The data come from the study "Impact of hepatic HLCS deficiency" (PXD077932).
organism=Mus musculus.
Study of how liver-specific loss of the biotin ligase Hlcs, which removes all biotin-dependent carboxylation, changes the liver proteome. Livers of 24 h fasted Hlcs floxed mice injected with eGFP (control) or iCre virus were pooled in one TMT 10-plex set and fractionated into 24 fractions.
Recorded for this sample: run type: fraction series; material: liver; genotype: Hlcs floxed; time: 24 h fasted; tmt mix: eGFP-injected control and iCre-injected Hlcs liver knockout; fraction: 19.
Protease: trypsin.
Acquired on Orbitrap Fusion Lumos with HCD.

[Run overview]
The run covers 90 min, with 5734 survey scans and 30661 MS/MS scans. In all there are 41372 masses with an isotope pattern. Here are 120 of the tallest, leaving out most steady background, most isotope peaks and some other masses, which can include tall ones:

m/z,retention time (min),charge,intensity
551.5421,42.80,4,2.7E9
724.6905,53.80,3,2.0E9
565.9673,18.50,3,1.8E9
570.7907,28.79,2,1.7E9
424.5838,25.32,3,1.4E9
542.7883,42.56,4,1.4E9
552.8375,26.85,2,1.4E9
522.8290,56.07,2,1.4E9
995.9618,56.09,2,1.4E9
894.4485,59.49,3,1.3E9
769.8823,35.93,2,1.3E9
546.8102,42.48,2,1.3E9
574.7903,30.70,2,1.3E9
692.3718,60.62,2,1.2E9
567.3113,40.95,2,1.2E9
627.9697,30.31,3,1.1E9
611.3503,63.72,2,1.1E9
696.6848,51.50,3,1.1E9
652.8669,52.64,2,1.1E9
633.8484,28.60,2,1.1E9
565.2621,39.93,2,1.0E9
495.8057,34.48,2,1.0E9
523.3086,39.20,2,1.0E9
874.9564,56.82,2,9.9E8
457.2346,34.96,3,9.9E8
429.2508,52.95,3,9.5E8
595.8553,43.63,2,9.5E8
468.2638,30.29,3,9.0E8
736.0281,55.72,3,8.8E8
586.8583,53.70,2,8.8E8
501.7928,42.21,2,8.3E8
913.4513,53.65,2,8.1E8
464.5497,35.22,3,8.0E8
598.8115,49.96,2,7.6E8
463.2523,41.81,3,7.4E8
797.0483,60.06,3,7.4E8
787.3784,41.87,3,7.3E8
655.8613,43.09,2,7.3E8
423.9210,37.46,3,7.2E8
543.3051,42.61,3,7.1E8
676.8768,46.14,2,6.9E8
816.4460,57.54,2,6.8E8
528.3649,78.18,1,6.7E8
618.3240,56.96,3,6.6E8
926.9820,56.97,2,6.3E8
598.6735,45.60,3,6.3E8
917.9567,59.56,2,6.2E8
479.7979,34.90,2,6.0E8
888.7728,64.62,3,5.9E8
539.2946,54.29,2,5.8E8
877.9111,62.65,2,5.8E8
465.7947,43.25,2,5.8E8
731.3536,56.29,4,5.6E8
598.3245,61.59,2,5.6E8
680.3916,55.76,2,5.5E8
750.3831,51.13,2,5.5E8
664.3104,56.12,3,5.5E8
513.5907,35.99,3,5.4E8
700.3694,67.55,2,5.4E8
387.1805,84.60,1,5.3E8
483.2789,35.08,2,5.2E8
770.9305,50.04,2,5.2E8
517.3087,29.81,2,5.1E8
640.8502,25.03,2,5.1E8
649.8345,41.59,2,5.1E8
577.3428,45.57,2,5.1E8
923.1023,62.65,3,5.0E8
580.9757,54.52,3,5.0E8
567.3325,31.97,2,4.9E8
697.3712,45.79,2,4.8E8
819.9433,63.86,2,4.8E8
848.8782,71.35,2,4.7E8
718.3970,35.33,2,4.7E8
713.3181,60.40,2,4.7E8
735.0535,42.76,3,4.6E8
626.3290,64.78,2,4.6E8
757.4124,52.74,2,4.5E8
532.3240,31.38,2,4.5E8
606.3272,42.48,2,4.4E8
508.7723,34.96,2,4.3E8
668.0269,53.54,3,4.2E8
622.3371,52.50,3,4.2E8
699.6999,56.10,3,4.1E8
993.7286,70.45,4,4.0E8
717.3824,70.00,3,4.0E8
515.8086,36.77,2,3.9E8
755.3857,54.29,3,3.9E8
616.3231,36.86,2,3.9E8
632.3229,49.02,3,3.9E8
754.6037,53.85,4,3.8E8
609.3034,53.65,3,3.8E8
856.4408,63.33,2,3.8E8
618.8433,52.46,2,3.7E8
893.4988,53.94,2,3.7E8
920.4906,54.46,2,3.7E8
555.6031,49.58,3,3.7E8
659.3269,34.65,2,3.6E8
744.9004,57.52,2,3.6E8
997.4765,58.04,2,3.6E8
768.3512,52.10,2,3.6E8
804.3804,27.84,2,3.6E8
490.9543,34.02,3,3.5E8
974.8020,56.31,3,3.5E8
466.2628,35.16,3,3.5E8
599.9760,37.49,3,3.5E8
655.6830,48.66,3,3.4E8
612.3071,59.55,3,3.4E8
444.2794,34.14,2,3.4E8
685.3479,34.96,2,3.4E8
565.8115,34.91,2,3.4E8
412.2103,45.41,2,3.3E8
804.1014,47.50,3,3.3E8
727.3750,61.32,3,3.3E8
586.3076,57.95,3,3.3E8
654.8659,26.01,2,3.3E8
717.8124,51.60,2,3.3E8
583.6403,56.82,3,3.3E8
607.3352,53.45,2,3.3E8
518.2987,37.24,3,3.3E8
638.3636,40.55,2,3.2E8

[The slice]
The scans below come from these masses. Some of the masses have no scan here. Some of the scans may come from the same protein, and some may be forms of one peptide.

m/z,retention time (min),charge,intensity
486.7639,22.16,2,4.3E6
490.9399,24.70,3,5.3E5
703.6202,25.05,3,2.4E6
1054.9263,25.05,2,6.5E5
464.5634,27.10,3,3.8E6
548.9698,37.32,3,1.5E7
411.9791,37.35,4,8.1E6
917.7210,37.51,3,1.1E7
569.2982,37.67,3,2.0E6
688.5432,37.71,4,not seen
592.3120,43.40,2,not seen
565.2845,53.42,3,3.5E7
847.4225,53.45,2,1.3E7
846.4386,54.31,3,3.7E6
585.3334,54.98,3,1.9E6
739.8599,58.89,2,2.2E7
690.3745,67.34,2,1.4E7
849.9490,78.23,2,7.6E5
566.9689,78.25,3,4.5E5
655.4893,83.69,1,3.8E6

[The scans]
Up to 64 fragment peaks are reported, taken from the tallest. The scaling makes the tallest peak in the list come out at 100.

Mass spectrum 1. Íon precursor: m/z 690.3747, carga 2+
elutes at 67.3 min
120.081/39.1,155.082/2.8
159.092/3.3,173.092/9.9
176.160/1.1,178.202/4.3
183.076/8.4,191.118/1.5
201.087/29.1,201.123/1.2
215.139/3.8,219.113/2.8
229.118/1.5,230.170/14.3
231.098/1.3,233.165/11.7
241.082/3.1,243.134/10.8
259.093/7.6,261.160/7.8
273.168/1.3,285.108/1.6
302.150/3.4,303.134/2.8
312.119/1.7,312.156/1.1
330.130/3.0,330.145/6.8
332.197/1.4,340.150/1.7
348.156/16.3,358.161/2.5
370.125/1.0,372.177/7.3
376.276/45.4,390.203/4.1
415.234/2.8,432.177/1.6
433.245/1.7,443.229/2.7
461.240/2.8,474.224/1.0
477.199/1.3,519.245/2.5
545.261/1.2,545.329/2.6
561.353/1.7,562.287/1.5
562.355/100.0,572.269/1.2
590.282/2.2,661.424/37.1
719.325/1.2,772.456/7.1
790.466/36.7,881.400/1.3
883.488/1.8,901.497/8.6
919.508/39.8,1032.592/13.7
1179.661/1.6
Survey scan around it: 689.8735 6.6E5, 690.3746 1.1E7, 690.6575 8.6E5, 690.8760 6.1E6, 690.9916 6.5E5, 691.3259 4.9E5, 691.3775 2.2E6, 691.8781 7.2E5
Peaks accounted for: 376.276 = y1 +K(tmt) | 562.355 = y2 +W | 661.424 = y3 +V | 790.466 = y4 +E | 919.508 = y5 +E | 1032.592 = y6 +L | 1179.661 = y7 +F | 201.087 = b2 +EA | 348.156 = b3 +F | 461.240 = b4 +L | 590.282 = b5 +E | 719.325 = b6 +E | 545.329 = y2-NH3 | 772.456 = y4-H2O | 901.497 = y5-H2O | 183.076 = b2-H2O | 330.145 = b3-H2O | 443.229 = b4-H2O | 572.269 = b5-H2O | 173.092 = a2 | 433.245 = a4 | 562.287 = a5 | 191.118 = int. AF-CO | 201.123 = int. EV-CO | 215.139 = int. LE-CO | 219.113 = int. AF | 229.118 = int. EV | 231.098 = int. EE-CO | 233.165 = int. FL-CO | 241.082 = int. EE-H2O | 243.134 = int. LE | 259.093 = int. EE | 261.160 = int. FL | 332.197 = int. AFL | 340.150 = int. EEV-H2O | 358.161 = int. EEV | 372.177 = int. LEE | 390.203 = int. FLE | 519.245 = int. FLEE | 120.081 = immonium F | 159.092 = immonium W | 230.170 = whole tag
Putative peptide: EAFLEEVWK(tmt) (confidence 99%)
Protein: Valine--tRNA ligase (Vars1, Q9Z1Q9)

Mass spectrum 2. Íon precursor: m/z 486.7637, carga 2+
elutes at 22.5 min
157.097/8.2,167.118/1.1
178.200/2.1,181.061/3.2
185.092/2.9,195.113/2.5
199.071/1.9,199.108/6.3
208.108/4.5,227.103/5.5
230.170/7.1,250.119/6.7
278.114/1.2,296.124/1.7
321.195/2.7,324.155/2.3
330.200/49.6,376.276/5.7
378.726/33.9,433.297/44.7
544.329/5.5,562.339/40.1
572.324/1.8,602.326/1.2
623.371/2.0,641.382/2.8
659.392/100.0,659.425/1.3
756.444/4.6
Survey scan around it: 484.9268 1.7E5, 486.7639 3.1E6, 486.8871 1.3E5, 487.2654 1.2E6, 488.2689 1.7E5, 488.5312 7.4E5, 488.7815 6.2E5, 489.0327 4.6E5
Peaks accounted for: 376.276 = y1 +K(tmt) | 433.297 = y2 +G | 562.339 = y3 +E | 659.392 = y4 +P | 330.200 = y4²⁺ | 756.444 = y5 +P | 378.726 = y5²⁺ | 544.329 = y3-H2O | 641.382 = y4-H2O | 321.195 = y4-H2O²⁺ | 199.071 = b2-H2O | 296.124 = b3-H2O | 157.097 = int. SP-CO | 167.118 = int. PP-CO | 185.092 = int. SP | 195.113 = int. PP | 199.108 = int. PE-CO | 227.103 = int. PE | 324.155 = int. PPE | 230.170 = whole tag
Putative peptide: (ac)-SSPPEGK(tmt) (confidence 99%)
Protein: Death-associated protein 1 (Dap, Q91XC8)

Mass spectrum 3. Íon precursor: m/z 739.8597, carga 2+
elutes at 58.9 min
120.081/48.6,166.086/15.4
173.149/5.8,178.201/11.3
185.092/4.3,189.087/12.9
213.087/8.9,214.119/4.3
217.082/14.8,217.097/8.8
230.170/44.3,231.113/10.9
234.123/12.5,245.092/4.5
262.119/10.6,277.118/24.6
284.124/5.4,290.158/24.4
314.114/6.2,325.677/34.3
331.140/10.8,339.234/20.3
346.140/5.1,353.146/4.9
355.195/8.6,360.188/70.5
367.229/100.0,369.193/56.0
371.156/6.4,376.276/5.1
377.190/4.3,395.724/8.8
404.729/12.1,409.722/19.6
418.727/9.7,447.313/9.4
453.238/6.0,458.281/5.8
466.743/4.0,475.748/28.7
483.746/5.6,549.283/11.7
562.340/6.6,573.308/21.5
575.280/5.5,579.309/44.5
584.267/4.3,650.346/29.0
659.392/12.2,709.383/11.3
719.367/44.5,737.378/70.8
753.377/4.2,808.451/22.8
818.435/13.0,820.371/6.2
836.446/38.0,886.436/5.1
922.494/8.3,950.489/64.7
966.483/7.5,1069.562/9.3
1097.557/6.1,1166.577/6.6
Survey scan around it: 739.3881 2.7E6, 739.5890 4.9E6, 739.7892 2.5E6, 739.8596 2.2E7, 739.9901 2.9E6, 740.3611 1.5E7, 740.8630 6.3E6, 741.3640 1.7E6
Peaks accounted for: 166.086 = y1 +F | 367.229 = b1 +(tmt)-H | 579.309 = b3 +PD | 650.346 = b4 +A | 737.378 = b5 +S | 369.193 = b5²⁺ | 836.446 = b6 +V | 418.727 = b6²⁺ | 950.489 = b7 +N | 475.748 = b7²⁺ | 1097.557 = b8 +F | 549.283 = b8²⁺ | 277.118 = y2-H2O | 719.367 = b5-H2O | 360.188 = b5-H2O²⁺ | 818.435 = b6-H2O | 409.722 = b6-H2O²⁺ | 466.743 = b7-H2O²⁺ | 1166.577 = b9-H2O | 339.234 = a1 | 709.383 = a5 | 808.451 = a6 | 922.494 = a7 | 1069.562 = a8 | 185.092 = int. PD-CO | 189.087 = int. SE-CO | 213.087 = int. PD | 214.119 = int. VN | 217.082 = int. SE | 234.123 = int. NF-CO | 262.119 = int. NF | 284.124 = int. PDA | 371.156 = int. PDAS | 584.267 = int. PDASVN | 120.081 = immonium F | 230.170 = whole tag
Putative peptide: (tmt)-HPDASVNFSEF (confidence 99%)
Protein: High mobility group protein B1 (Hmgb1, P63158)

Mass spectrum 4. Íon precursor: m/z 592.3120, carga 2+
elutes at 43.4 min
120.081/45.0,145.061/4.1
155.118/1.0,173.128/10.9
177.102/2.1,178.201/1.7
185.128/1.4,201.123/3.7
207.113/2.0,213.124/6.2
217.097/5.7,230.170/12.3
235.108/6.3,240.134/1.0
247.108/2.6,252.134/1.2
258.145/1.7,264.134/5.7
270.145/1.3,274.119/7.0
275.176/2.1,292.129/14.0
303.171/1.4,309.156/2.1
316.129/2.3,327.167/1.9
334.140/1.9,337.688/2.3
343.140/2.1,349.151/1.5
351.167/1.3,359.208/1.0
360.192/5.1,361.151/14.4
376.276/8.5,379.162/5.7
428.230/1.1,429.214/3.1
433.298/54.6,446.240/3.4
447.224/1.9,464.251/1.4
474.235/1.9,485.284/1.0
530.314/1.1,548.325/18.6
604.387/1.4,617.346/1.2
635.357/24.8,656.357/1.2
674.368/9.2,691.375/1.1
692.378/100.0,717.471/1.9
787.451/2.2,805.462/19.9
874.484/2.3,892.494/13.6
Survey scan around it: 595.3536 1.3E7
Peaks accounted for: 376.276 = y1 +K(tmt) | 433.298 = y2 +G | 548.325 = y3 +D | 635.357 = y4 +S | 692.378 = y5 +G | 805.462 = y6 +L | 892.494 = y7 +S | 145.061 = b2 +SG | 292.129 = b3 +F | 379.162 = b4 +S | 530.314 = y3-H2O | 617.346 = y4-H2O | 674.368 = y5-H2O | 337.688 = y5-H2O²⁺ | 787.451 = y6-H2O | 874.484 = y7-H2O | 274.119 = b3-H2O | 361.151 = b4-H2O | 474.235 = b5-H2O | 264.134 = a3 | 351.167 = a4 | 173.128 = int. SL-CO | 201.123 = int. SL | 207.113 = int. FS-CO | 217.097 = int. FS-H2O | 235.108 = int. FS | 240.134 = int. SLG-H2O | 258.145 = int. SLG | 120.081 = immonium F | 230.170 = whole tag
Putative peptide: SGFSLGSDGK(tmt) (confidence 99%)
Protein: Prolow-density lipoprotein receptor-related protein 1 (Lrp1, Q91ZX7)

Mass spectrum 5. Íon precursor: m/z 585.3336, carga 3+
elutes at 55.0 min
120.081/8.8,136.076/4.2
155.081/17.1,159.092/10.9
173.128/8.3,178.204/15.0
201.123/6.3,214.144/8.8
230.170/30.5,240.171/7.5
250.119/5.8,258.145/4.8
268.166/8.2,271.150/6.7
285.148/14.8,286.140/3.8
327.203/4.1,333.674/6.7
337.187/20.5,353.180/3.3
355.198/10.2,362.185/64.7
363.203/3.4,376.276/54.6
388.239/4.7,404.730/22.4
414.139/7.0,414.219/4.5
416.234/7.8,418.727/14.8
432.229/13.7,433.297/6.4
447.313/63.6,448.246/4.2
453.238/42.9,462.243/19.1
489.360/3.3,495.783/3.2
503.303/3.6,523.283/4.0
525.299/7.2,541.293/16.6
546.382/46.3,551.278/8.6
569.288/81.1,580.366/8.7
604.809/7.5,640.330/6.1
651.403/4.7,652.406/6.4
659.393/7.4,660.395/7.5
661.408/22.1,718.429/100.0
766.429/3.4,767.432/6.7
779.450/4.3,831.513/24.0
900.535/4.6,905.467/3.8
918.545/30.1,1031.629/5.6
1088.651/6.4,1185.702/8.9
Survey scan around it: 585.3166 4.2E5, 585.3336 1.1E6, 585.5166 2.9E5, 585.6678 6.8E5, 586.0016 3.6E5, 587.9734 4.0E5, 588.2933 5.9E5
Peaks accounted for: 376.276 = y1 +K(tmt) | 447.313 = y2 +A | 546.382 = y3 +V | 661.408 = y4 +D | 718.429 = y5 +G | 831.513 = y6 +I | 918.545 = y7 +S | 1031.629 = y8 +L | 1088.651 = y9 +G | 1185.702 = y10 +P | 416.234 = b2 +(tmt)-GE | 569.288 = b3 +H(ox) | 285.148 = b3²⁺ | 333.674 = b4²⁺ +P | 362.185 = b5²⁺ +G | 418.727 = b6²⁺ +L | 462.243 = b7²⁺ +S | 604.809 = b10²⁺ +IGD | 900.535 = y7-H2O | 551.278 = b3-H2O | 353.180 = b5-H2O²⁺ | 905.467 = b7-H2O | 453.238 = b7-H2O²⁺ | 388.239 = a2 | 541.293 = a3 | 155.081 = int. PG | 173.128 = int. LS-CO | 201.123 = int. LS | 258.145 = int. GLS | 268.166 = int. PGL | 286.140 = int. IGD | 355.198 = int. PGLS | 230.170 = whole tag
Putative peptide: (tmt)-GEH(ox)PGLSIGDVAK(tmt) (confidence 60%)
Protein: High mobility group protein B1 (Hmgb1, P63158), if the peptide is right

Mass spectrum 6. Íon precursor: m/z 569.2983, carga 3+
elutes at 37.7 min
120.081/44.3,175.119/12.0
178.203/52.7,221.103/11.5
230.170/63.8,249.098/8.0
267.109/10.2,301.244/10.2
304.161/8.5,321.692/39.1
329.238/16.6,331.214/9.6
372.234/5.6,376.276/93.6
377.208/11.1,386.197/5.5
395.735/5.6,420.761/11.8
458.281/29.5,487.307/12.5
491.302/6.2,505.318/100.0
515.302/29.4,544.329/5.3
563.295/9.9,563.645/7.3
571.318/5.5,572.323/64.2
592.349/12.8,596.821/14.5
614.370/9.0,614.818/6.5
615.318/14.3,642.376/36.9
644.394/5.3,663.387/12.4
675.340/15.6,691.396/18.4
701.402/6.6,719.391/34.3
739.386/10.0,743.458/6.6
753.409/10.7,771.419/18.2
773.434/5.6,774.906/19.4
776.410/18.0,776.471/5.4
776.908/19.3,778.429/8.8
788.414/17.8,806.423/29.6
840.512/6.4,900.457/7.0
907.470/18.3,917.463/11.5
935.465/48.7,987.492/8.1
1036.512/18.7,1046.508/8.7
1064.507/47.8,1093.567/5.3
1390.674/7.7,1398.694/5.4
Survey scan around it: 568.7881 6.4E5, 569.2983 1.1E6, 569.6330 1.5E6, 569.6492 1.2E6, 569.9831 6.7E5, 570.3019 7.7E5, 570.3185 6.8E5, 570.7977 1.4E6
Peaks accounted for: 376.276 = y1 +K(tmt) | 505.318 = y2 +E | 642.376 = y3 +H | 321.692 = y3²⁺ | 771.419 = y4 +E | 900.457 = y5 +E | 987.492 = y6 +S | 329.238 = b1 +(tmt)-V | 458.281 = b2 +E | 572.323 = b3 +N | 719.391 = b4 +F | 806.423 = b5 +S | 935.465 = b6 +E | 1064.507 = b7 +E | 487.307 = y2-H2O | 753.409 = y4-H2O | 377.208 = y4-H2O²⁺ | 788.414 = b5-H2O | 917.463 = b6-H2O | 301.244 = a1 | 544.329 = a3 | 691.396 = a4 | 778.429 = a5 | 907.470 = a6 | 1036.512 = a7 | 563.295 = prec-H2O³⁺ | 249.098 = int. EH-H2O | 267.109 = int. EH | 120.081 = immonium F | 230.170 = whole tag
Putative peptide: (tmt)-VENFSEEHEK(tmt) (confidence 99%)
Protein: Wings apart-like protein homolog (Wapl, Q65Z40)

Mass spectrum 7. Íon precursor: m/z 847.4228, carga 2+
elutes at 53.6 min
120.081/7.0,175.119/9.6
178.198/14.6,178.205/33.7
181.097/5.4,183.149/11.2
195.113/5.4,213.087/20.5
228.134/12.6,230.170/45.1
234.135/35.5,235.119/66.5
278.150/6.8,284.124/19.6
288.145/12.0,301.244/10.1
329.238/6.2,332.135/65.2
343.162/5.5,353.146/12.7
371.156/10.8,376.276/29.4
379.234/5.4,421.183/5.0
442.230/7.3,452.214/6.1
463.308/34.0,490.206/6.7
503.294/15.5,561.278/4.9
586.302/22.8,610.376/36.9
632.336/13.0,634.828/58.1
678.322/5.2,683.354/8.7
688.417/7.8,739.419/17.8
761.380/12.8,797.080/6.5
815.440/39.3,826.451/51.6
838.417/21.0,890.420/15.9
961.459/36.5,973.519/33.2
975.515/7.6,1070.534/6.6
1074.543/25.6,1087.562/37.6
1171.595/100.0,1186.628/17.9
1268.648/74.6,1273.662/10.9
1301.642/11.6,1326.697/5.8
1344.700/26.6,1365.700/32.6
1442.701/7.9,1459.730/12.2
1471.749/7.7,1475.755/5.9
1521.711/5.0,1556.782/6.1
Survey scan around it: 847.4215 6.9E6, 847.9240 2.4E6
Peaks accounted for: 376.276 = y1 +K(tmt) | 463.308 = y2 +S | 610.376 = y3 +F | 739.419 = y4 +E | 826.451 = y5 +S | 973.519 = y6 +F | 1087.562 = y7 +N | 1186.628 = y8 +V | 1273.662 = y9 +S | 1344.700 = y10 +A | 1459.730 = y11 +D | 1556.782 = y12 +P | 235.119 = b2 +HP | 421.183 = b4 +DA | 1070.534 = y7-NH3 | 1326.697 = y10-H2O | 1442.701 = y11-NH3 | 332.135 = b3-H2O | 490.206 = b5-H2O | 838.417 = prec-H2O²⁺ | 284.124 = int. PDA | 371.156 = int. PDAS | 120.081 = immonium F | 230.170 = whole tag
Putative peptide: HPDASVNFSEFSK(tmt) (confidence 99%)
Protein: High mobility group protein B1 (Hmgb1, P63158)

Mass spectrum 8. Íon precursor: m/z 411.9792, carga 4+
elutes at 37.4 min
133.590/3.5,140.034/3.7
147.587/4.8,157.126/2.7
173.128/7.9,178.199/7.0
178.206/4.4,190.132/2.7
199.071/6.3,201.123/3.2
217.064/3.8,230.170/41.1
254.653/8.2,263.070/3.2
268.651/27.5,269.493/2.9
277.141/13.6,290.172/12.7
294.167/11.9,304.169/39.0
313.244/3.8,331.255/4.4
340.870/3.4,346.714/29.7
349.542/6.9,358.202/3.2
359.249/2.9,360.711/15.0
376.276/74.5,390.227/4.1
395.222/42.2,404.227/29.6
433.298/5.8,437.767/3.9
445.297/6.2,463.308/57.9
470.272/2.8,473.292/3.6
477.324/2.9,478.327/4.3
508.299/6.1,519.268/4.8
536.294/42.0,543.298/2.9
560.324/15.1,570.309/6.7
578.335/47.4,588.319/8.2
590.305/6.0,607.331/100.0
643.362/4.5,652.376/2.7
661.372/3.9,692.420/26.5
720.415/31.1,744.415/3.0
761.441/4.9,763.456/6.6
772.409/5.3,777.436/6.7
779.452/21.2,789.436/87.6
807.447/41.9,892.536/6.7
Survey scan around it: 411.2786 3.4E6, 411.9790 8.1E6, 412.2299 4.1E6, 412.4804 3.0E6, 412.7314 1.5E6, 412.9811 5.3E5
Peaks accounted for: 376.276 = y1 +K(tmt) | 463.308 = y2 +S | 578.335 = y3 +D | 294.167 = b2 +HR | 147.587 = b2²⁺ | 536.294 = b4 +LE | 268.651 = b4²⁺ | 607.331 = b5 +A | 304.169 = b5²⁺ | 720.415 = b6 +I | 360.711 = b6²⁺ | 807.447 = b7 +S | 404.227 = b7²⁺ | 359.249 = y1-NH3 | 445.297 = y2-H2O | 560.324 = y3-H2O | 661.372 = y4-CH4SO | 277.141 = b2-NH3 | 390.227 = b3-NH3 | 519.268 = b4-NH3 | 590.305 = b5-NH3 | 789.436 = b7-H2O | 395.222 = b7-H2O²⁺ | 508.299 = a4 | 692.420 = a6 | 779.452 = a7 | 173.128 = int. IS-CO | 201.123 = int. IS | 263.070 = int. M(ox)D | 470.272 = int. RLEA | 230.170 = whole tag
Putative peptide: HRLEAISIM(ox)DSK(tmt) (confidence 99%)
Protein: Valine--tRNA ligase (Vars1, Q9Z1Q9)

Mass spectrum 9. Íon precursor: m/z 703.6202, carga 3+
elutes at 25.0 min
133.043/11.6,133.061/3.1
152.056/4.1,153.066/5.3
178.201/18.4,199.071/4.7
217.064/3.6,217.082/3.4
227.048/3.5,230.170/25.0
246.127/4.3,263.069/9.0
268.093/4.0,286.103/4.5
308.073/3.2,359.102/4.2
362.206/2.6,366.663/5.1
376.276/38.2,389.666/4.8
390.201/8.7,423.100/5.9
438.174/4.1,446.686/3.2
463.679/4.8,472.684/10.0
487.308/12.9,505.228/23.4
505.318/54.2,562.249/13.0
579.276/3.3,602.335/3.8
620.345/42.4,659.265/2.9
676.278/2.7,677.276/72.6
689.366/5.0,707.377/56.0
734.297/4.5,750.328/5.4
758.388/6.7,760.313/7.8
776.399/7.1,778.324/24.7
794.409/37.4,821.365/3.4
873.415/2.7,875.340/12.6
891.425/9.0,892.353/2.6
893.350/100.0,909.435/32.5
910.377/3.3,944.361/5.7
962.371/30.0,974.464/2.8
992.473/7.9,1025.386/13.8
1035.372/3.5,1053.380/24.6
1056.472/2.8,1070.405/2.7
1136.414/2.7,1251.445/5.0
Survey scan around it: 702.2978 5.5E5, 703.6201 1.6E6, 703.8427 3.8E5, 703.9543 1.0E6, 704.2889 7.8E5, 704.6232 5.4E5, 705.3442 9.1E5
Peaks accounted for: 376.276 = y1 +K(tmt) | 505.318 = y2 +E | 620.345 = y3 +D | 707.377 = y4 +S | 794.409 = y5 +S | 909.435 = y6 +D | 1056.472 = y7 +M(ox) | 390.201 = b1 +(tmt)-C(cam) | 505.228 = b2 +D | 562.249 = b3 +G | 677.276 = b4 +D | 778.324 = b5 +T | 893.350 = b6 +D | 1053.380 = b7 +C(cam) | 487.308 = y2-H2O | 602.335 = y3-H2O | 689.366 = y4-H2O | 776.399 = y5-H2O | 891.425 = y6-H2O | 992.473 = y7-CH4SO | 659.265 = b4-H2O | 760.313 = b5-H2O | 875.340 = b6-H2O | 1035.372 = b7-H2O | 1136.414 = b8-CH4SO | 1251.445 = b9-CH4SO | 362.206 = a1 | 750.328 = a5 | 1025.386 = a7 | 199.071 = int. DT-H2O | 217.082 = int. DT | 263.069 = int. M(ox)D | 308.073 = int. C(cam)M(ox) | 423.100 = int. DC(cam)M(ox) | 133.043 = immonium C(cam) | 230.170 = whole tag
Putative peptide: (tmt)-C(cam)DGDTDC(cam)M(ox)DSSDEK(tmt) (confidence 99%)
Protein: Prolow-density lipoprotein receptor-related protein 1 (Lrp1, Q91ZX7)

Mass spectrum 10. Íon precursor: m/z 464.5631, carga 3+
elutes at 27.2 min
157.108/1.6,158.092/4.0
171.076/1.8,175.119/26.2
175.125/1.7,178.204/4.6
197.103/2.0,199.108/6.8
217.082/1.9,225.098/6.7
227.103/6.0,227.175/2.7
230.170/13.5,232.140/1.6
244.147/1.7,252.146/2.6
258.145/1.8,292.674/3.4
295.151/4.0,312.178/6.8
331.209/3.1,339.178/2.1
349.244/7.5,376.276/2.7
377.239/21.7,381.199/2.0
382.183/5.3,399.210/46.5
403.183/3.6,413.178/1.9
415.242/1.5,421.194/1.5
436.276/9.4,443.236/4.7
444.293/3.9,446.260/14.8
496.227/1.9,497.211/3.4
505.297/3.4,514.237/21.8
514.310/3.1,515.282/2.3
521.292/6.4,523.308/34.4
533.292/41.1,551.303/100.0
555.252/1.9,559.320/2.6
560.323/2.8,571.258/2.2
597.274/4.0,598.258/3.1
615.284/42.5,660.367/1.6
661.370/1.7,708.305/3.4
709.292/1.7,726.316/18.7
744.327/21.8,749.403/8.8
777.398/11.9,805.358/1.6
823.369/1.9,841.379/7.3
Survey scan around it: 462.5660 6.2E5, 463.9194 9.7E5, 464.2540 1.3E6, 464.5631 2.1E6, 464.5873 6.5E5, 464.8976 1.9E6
Peaks accounted for: 175.119 = y1 +R | 312.178 = y2 +H | 399.210 = y3 +S | 514.237 = y4 +D | 615.284 = y5 +T | 744.327 = y6 +E | 841.379 = y7 +P | 421.194 = y7²⁺ | 377.239 = b1 +(tmt)-F | 551.303 = b3 +SS | 777.398 = b5 +PE | 157.108 = y1-H2O | 158.092 = y1-NH3 | 295.151 = y2-NH3 | 381.199 = y3-H2O | 382.183 = y3-NH3 | 496.227 = y4-H2O | 497.211 = y4-NH3 | 597.274 = y5-H2O | 598.258 = y5-NH3 | 726.316 = y6-H2O | 823.369 = y7-H2O | 446.260 = b2-H2O | 533.292 = b3-H2O | 349.244 = a1 | 436.276 = a2 | 523.308 = a3 | 749.403 = a5 | 197.103 = int. SH-CO | 199.108 = int. PE-CO | 217.082 = int. TD | 225.098 = int. SH | 227.103 = int. PE | 230.170 = whole tag
Putative peptide: (tmt)-FSSPETDSHR (confidence 99%)
Protein: Carnitine O-palmitoyltransferase 1, liver isoform (Cpt1a, P97742)

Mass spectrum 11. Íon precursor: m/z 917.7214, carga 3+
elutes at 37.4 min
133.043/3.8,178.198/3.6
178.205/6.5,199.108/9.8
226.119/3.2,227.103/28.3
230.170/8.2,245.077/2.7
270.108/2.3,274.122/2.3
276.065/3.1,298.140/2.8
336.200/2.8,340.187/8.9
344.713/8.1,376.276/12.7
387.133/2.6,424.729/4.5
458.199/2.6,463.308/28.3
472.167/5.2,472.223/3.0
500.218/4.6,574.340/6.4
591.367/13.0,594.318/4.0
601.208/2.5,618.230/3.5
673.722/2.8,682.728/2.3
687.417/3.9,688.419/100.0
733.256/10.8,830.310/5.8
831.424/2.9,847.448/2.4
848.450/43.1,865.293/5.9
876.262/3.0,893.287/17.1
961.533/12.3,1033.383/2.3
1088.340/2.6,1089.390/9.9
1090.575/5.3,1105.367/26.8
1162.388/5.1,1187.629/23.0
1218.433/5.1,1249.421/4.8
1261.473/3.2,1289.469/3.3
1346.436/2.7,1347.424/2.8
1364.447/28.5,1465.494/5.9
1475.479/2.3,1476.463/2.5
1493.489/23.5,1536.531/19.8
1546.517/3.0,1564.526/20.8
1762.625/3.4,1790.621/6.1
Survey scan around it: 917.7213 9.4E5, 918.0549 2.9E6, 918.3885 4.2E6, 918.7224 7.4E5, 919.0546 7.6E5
Peaks accounted for: 376.276 = y1 +K(tmt) | 463.308 = y2 +S | 591.367 = y3 +Q | 688.419 = y4 +P | 344.713 = y4²⁺ | 848.450 = y5 +C(cam) | 424.729 = y5²⁺ | 961.533 = y6 +I | 1090.575 = y7 +E | 1187.629 = y8 +P | 594.318 = y8²⁺ | 276.065 = b2 +C(cam)D | 618.230 = b5 +GER | 733.256 = b6 +D | 893.287 = b7 +C(cam) | 1105.367 = b9 +PD | 1162.388 = b10 +G | 1249.421 = b11 +S | 1364.447 = b12 +D | 682.728 = b12²⁺ | 1493.489 = b13 +E | 1564.526 = b14 +A | 1790.621 = b16 +PE | 574.340 = y3-NH3 | 336.200 = y4-NH3²⁺ | 831.424 = y5-NH3 | 601.208 = b5-NH3 | 876.262 = b7-NH3 | 1088.340 = b9-NH3 | 1346.436 = b12-H2O | 1347.424 = b12-NH3 | 673.722 = b12-H2O²⁺ | 1475.479 = b13-H2O | 1476.463 = b13-NH3 | 1546.517 = b14-H2O | 133.043 = a1 | 865.293 = a7 | 1465.494 = a13 | 1536.531 = a14 | 1762.625 = a16 | 199.108 = int. PE-CO | 226.119 = int. PQ | 227.103 = int. PE | 245.077 = int. DE | 270.108 = int. PDG | 274.122 = int. IC(cam) | 298.140 = int. EAP | 340.187 = int. PEI | 458.199 = int. DGER | 472.167 = int. PDGSD | 500.218 = int. PEIC(cam) | 230.170 = whole tag
Putative peptide: C(cam)DGERDC(cam)PDGSDEAPEIC(cam)PQSK(tmt) (confidence 99%)
Protein: Prolow-density lipoprotein receptor-related protein 1 (Lrp1, Q91ZX7)

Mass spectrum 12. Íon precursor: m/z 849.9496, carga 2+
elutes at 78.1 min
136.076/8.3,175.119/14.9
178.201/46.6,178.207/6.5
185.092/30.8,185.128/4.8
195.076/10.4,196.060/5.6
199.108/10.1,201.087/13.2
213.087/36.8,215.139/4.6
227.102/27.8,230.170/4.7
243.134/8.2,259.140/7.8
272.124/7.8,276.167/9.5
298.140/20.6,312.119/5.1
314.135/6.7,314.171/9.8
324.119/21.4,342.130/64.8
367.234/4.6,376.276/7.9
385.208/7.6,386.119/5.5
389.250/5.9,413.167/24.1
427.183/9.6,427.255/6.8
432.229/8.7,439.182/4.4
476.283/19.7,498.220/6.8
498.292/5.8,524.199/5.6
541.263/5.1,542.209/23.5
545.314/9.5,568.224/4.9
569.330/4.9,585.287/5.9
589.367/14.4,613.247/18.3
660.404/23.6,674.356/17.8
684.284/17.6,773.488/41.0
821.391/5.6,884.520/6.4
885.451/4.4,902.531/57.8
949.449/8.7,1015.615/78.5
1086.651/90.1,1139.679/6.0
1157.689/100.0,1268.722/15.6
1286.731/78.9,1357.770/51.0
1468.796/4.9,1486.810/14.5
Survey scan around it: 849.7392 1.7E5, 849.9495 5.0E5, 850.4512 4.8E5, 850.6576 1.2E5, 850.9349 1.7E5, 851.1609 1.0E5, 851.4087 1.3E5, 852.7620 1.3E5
Peaks accounted for: 175.119 = y1 +R | 276.167 = y2 +T | 389.250 = y3 +I | 476.283 = y4 +S | 589.367 = y5 +L | 660.404 = y6 +A | 773.488 = y7 +L | 902.531 = y8 +E | 1015.615 = y9 +L | 1086.651 = y10 +A | 1157.689 = y11 +A | 1286.731 = y12 +E | 1357.770 = y13 +A | 1486.810 = y14 +E | 213.087 = b2 +DP | 342.130 = b3 +E | 413.167 = b4 +A | 542.209 = b5 +E | 613.247 = b6 +A | 684.284 = b7 +A | 259.140 = y2-NH3 | 884.520 = y8-H2O | 1139.679 = y11-H2O | 1268.722 = y12-H2O | 1468.796 = y14-H2O | 195.076 = b2-H2O | 324.119 = b3-H2O | 524.199 = b5-H2O | 185.092 = a2 | 314.135 = a3 | 185.128 = int. AL | 199.108 = int. PE-CO | 201.087 = int. EA | 215.139 = int. IT | 227.102 = int. PE | 243.134 = int. LE | 272.124 = int. AEA | 298.140 = int. PEA | 314.171 = int. ALE | 385.208 = int. EAAL | 427.183 = int. PEAE | 427.255 = int. ALEL | 498.220 = int. PEAEA
Putative peptide: DPEAEAALELALSITR (confidence 99%)
Protein: Valine--tRNA ligase (Vars1, Q9Z1Q9)

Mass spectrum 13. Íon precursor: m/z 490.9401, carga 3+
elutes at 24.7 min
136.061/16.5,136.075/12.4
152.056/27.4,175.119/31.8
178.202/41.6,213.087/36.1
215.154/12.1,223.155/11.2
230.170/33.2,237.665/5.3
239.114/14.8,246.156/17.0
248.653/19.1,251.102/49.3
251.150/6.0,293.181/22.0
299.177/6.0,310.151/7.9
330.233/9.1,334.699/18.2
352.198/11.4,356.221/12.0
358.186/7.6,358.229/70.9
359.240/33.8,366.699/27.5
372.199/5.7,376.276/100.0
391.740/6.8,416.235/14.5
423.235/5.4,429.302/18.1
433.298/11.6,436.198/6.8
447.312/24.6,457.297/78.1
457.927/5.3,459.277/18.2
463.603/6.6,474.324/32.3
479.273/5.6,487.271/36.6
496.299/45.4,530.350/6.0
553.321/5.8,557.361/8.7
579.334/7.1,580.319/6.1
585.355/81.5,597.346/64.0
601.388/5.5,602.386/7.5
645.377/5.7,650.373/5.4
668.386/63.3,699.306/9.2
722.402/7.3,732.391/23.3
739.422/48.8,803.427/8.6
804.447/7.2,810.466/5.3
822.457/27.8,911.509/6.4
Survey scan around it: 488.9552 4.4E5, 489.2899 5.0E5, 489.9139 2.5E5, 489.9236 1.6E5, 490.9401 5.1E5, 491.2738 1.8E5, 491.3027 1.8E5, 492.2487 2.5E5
Peaks accounted for: 175.119 = y1 +R | 246.156 = y2 +A | 359.240 = y3 +I | 496.299 = y4 +H | 248.653 = y4²⁺ | 597.346 = y5 +T | 299.177 = y5²⁺ | 668.386 = y6 +A | 334.699 = y6²⁺ | 739.422 = y7 +A | 358.229 = b1 +(tmt)-Q | 457.297 = b2 +V | 585.355 = b3 +Q | 732.391 = b4 +M(ox) | 803.427 = b5 +A | 479.273 = y4-NH3 | 579.334 = y5-H2O | 580.319 = y5-NH3 | 650.373 = y6-H2O | 822.457 = y8-CH4SO | 810.466 = b6-CH4SO | 911.509 = b7-CH4SO | 330.233 = a1 | 429.302 = a2 | 557.361 = a3 | 223.155 = int. HI-CO | 239.114 = int. TH | 251.150 = int. HI | 310.151 = int. ATH | 352.198 = int. THI | 423.235 = int. ATHI | 230.170 = whole tag
Putative peptide: (tmt)-QVQM(ox)AATHIAR (confidence 99%)
Protein: Transcription initiation factor IIB (Gtf2b, P62915)

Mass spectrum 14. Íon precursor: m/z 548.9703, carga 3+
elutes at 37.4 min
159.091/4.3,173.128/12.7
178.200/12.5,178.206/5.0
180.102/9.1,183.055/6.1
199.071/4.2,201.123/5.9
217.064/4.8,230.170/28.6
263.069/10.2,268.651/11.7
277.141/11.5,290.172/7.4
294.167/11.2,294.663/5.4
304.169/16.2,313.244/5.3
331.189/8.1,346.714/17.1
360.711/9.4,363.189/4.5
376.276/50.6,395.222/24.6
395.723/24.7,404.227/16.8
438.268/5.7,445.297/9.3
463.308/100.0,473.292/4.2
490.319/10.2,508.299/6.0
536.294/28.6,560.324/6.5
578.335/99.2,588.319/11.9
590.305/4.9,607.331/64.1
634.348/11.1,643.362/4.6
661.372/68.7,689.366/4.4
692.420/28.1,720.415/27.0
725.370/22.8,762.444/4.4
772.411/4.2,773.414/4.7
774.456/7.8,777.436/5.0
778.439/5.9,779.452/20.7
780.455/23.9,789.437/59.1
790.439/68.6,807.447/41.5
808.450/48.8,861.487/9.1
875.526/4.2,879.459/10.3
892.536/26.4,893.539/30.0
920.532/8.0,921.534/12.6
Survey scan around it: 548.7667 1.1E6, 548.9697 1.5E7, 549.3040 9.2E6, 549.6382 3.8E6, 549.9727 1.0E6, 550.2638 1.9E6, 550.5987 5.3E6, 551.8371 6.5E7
The same neutral mass as scan 8, at another charge and at about the same time. Recurring here: scan 8's b5²⁺, b6, b6²⁺, b7, b7²⁺, y1, y2 and y3.
Peaks accounted for: 376.276 = y1 +K(tmt) | 463.308 = y2 +S | 578.335 = y3 +D | 725.370 = y4 +M(ox) | 363.189 = y4²⁺ | 294.167 = b2 +HR | 536.294 = b4 +LE | 268.651 = b4²⁺ | 607.331 = b5 +A | 304.169 = b5²⁺ | 720.415 = b6 +I | 360.711 = b6²⁺ | 807.447 = b7 +S | 404.227 = b7²⁺ | 920.532 = b8 +I | 445.297 = y2-H2O | 560.324 = y3-H2O | 661.372 = y4-CH4SO | 331.189 = y4-CH4SO²⁺ | 774.456 = y5-CH4SO | 861.487 = y6-CH4SO | 277.141 = b2-NH3 | 590.305 = b5-NH3 | 789.437 = b7-H2O | 395.222 = b7-H2O²⁺ | 508.299 = a4 | 692.420 = a6 | 779.452 = a7 | 892.536 = a8 | 173.128 = int. IS-CO | 201.123 = int. IS | 263.069 = int. M(ox)D | 230.170 = whole tag | 395.723 = b7-H2O²⁺ M+1 | 893.539 = a8 M+1
Putative peptide: HRLEAISIM(ox)DSK(tmt) (confidence 99%)
Protein: Valine--tRNA ligase (Vars1, Q9Z1Q9)

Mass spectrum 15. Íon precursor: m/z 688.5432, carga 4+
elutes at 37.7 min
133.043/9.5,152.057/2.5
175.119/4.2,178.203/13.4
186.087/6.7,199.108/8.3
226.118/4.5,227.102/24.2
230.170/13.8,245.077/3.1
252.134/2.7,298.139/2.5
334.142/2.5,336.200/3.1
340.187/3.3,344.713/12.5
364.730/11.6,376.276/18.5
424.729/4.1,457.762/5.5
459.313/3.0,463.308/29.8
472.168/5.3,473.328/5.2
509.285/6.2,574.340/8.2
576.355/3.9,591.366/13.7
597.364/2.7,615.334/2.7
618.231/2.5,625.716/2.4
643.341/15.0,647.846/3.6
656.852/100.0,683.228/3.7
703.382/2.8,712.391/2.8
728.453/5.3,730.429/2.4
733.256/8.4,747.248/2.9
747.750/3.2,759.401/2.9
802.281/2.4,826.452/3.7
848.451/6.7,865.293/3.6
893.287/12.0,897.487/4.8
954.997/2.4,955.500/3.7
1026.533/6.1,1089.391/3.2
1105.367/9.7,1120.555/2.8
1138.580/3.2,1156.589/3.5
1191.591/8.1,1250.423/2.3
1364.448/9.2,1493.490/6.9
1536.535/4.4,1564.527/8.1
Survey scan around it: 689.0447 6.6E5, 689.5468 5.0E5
The same neutral mass as scan 11, in a different charge state and at about the same time. Shared peaks include scan 11's b13, b14, y1, y2, y3, y4²⁺, y5 and y5²⁺.
Peaks accounted for: 376.276 = y1 +K(tmt) | 463.308 = y2 +S | 591.366 = y3 +Q | 344.713 = y4²⁺ +P | 848.451 = y5 +C(cam) | 424.729 = y5²⁺ | 618.231 = b5 | 733.256 = b6 +D | 893.287 = b7 +C(cam) | 1105.367 = b9 +PD | 1364.448 = b12 +GSD | 1493.490 = b13 +E | 747.248 = b13²⁺ | 1564.527 = b14 +A | 574.340 = y3-NH3 | 336.200 = y4-NH3²⁺ | 133.043 = a1 | 865.293 = a7 | 1536.535 = a14 | 298.139 = int. EAP | 340.187 = int. PEI | 472.168 = int. PDGSD | 230.170 = whole tag | 747.750 = b13²⁺ M+1
Putative peptide: C(cam)DGERDC(cam)PDGSDEAPEIC(cam)PQSK(tmt) (confidence 99%)
Protein: Prolow-density lipoprotein receptor-related protein 1 (Lrp1, Q91ZX7)

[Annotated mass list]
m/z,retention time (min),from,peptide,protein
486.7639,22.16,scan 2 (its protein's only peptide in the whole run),(ac)-SSPPEGK(tmt),Dap (rests on one peptide)
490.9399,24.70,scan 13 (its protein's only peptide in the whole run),(tmt)-QVQM(ox)AATHIAR,Gtf2b (rests on one peptide)
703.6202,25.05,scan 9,(tmt)-C(cam)DGDTDC(cam)M(ox)DSSDEK(tmt),Lrp1
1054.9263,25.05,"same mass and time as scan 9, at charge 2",(tmt)-C(cam)DGDTDC(cam)M(ox)DSSDEK(tmt),Lrp1
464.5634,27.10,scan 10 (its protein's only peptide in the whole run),(tmt)-FSSPETDSHR,Cpt1a (rests on one peptide)
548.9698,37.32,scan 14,HRLEAISIM(ox)DSK(tmt),Vars1
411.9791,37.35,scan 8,HRLEAISIM(ox)DSK(tmt),Vars1
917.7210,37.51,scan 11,C(cam)DGERDC(cam)PDGSDEAPEIC(cam)PQSK(tmt),Lrp1
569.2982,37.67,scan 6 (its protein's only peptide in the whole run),(tmt)-VENFSEEHEK(tmt),Wapl (rests on one peptide)
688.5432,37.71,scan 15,C(cam)DGERDC(cam)PDGSDEAPEIC(cam)PQSK(tmt),Lrp1
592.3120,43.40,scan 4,SGFSLGSDGK(tmt),Lrp1
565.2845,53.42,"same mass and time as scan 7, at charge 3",HPDASVNFSEFSK(tmt),Hmgb1
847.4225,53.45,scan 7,HPDASVNFSEFSK(tmt),Hmgb1
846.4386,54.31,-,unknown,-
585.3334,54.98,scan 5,(tmt)-GEH(ox)PGLSIGDVAK(tmt) (uncertain),"Hmgb1, if the peptide is right"
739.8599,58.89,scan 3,(tmt)-HPDASVNFSEF,Hmgb1
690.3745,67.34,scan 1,EAFLEEVWK(tmt),Vars1
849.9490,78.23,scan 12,DPEAEAALELALSITR,Vars1
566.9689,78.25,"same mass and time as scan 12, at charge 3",DPEAEAALELALSITR,Vars1
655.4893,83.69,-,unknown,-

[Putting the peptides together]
- Scans 1, 8, 12 and 14: 3 peptides of Valine--tRNA ligase (Vars1, Q9Z1Q9). These scans cover residues 409-417, 606-617 and 1100-1115 of its 1263 residues.
- Scans 3 and 7: 2 peptides of High mobility group protein B1 (Hmgb1, P63158). These scans cover residues 31-43 of its 215 residues. Scan 5 may belong here too.
- Scans 4, 9, 11 and 15: 3 peptides of Prolow-density lipoprotein receptor-related protein 1 (Lrp1, Q91ZX7). These scans cover residues 48-69, 509-518 and 1083-1096 of its 4545 residues.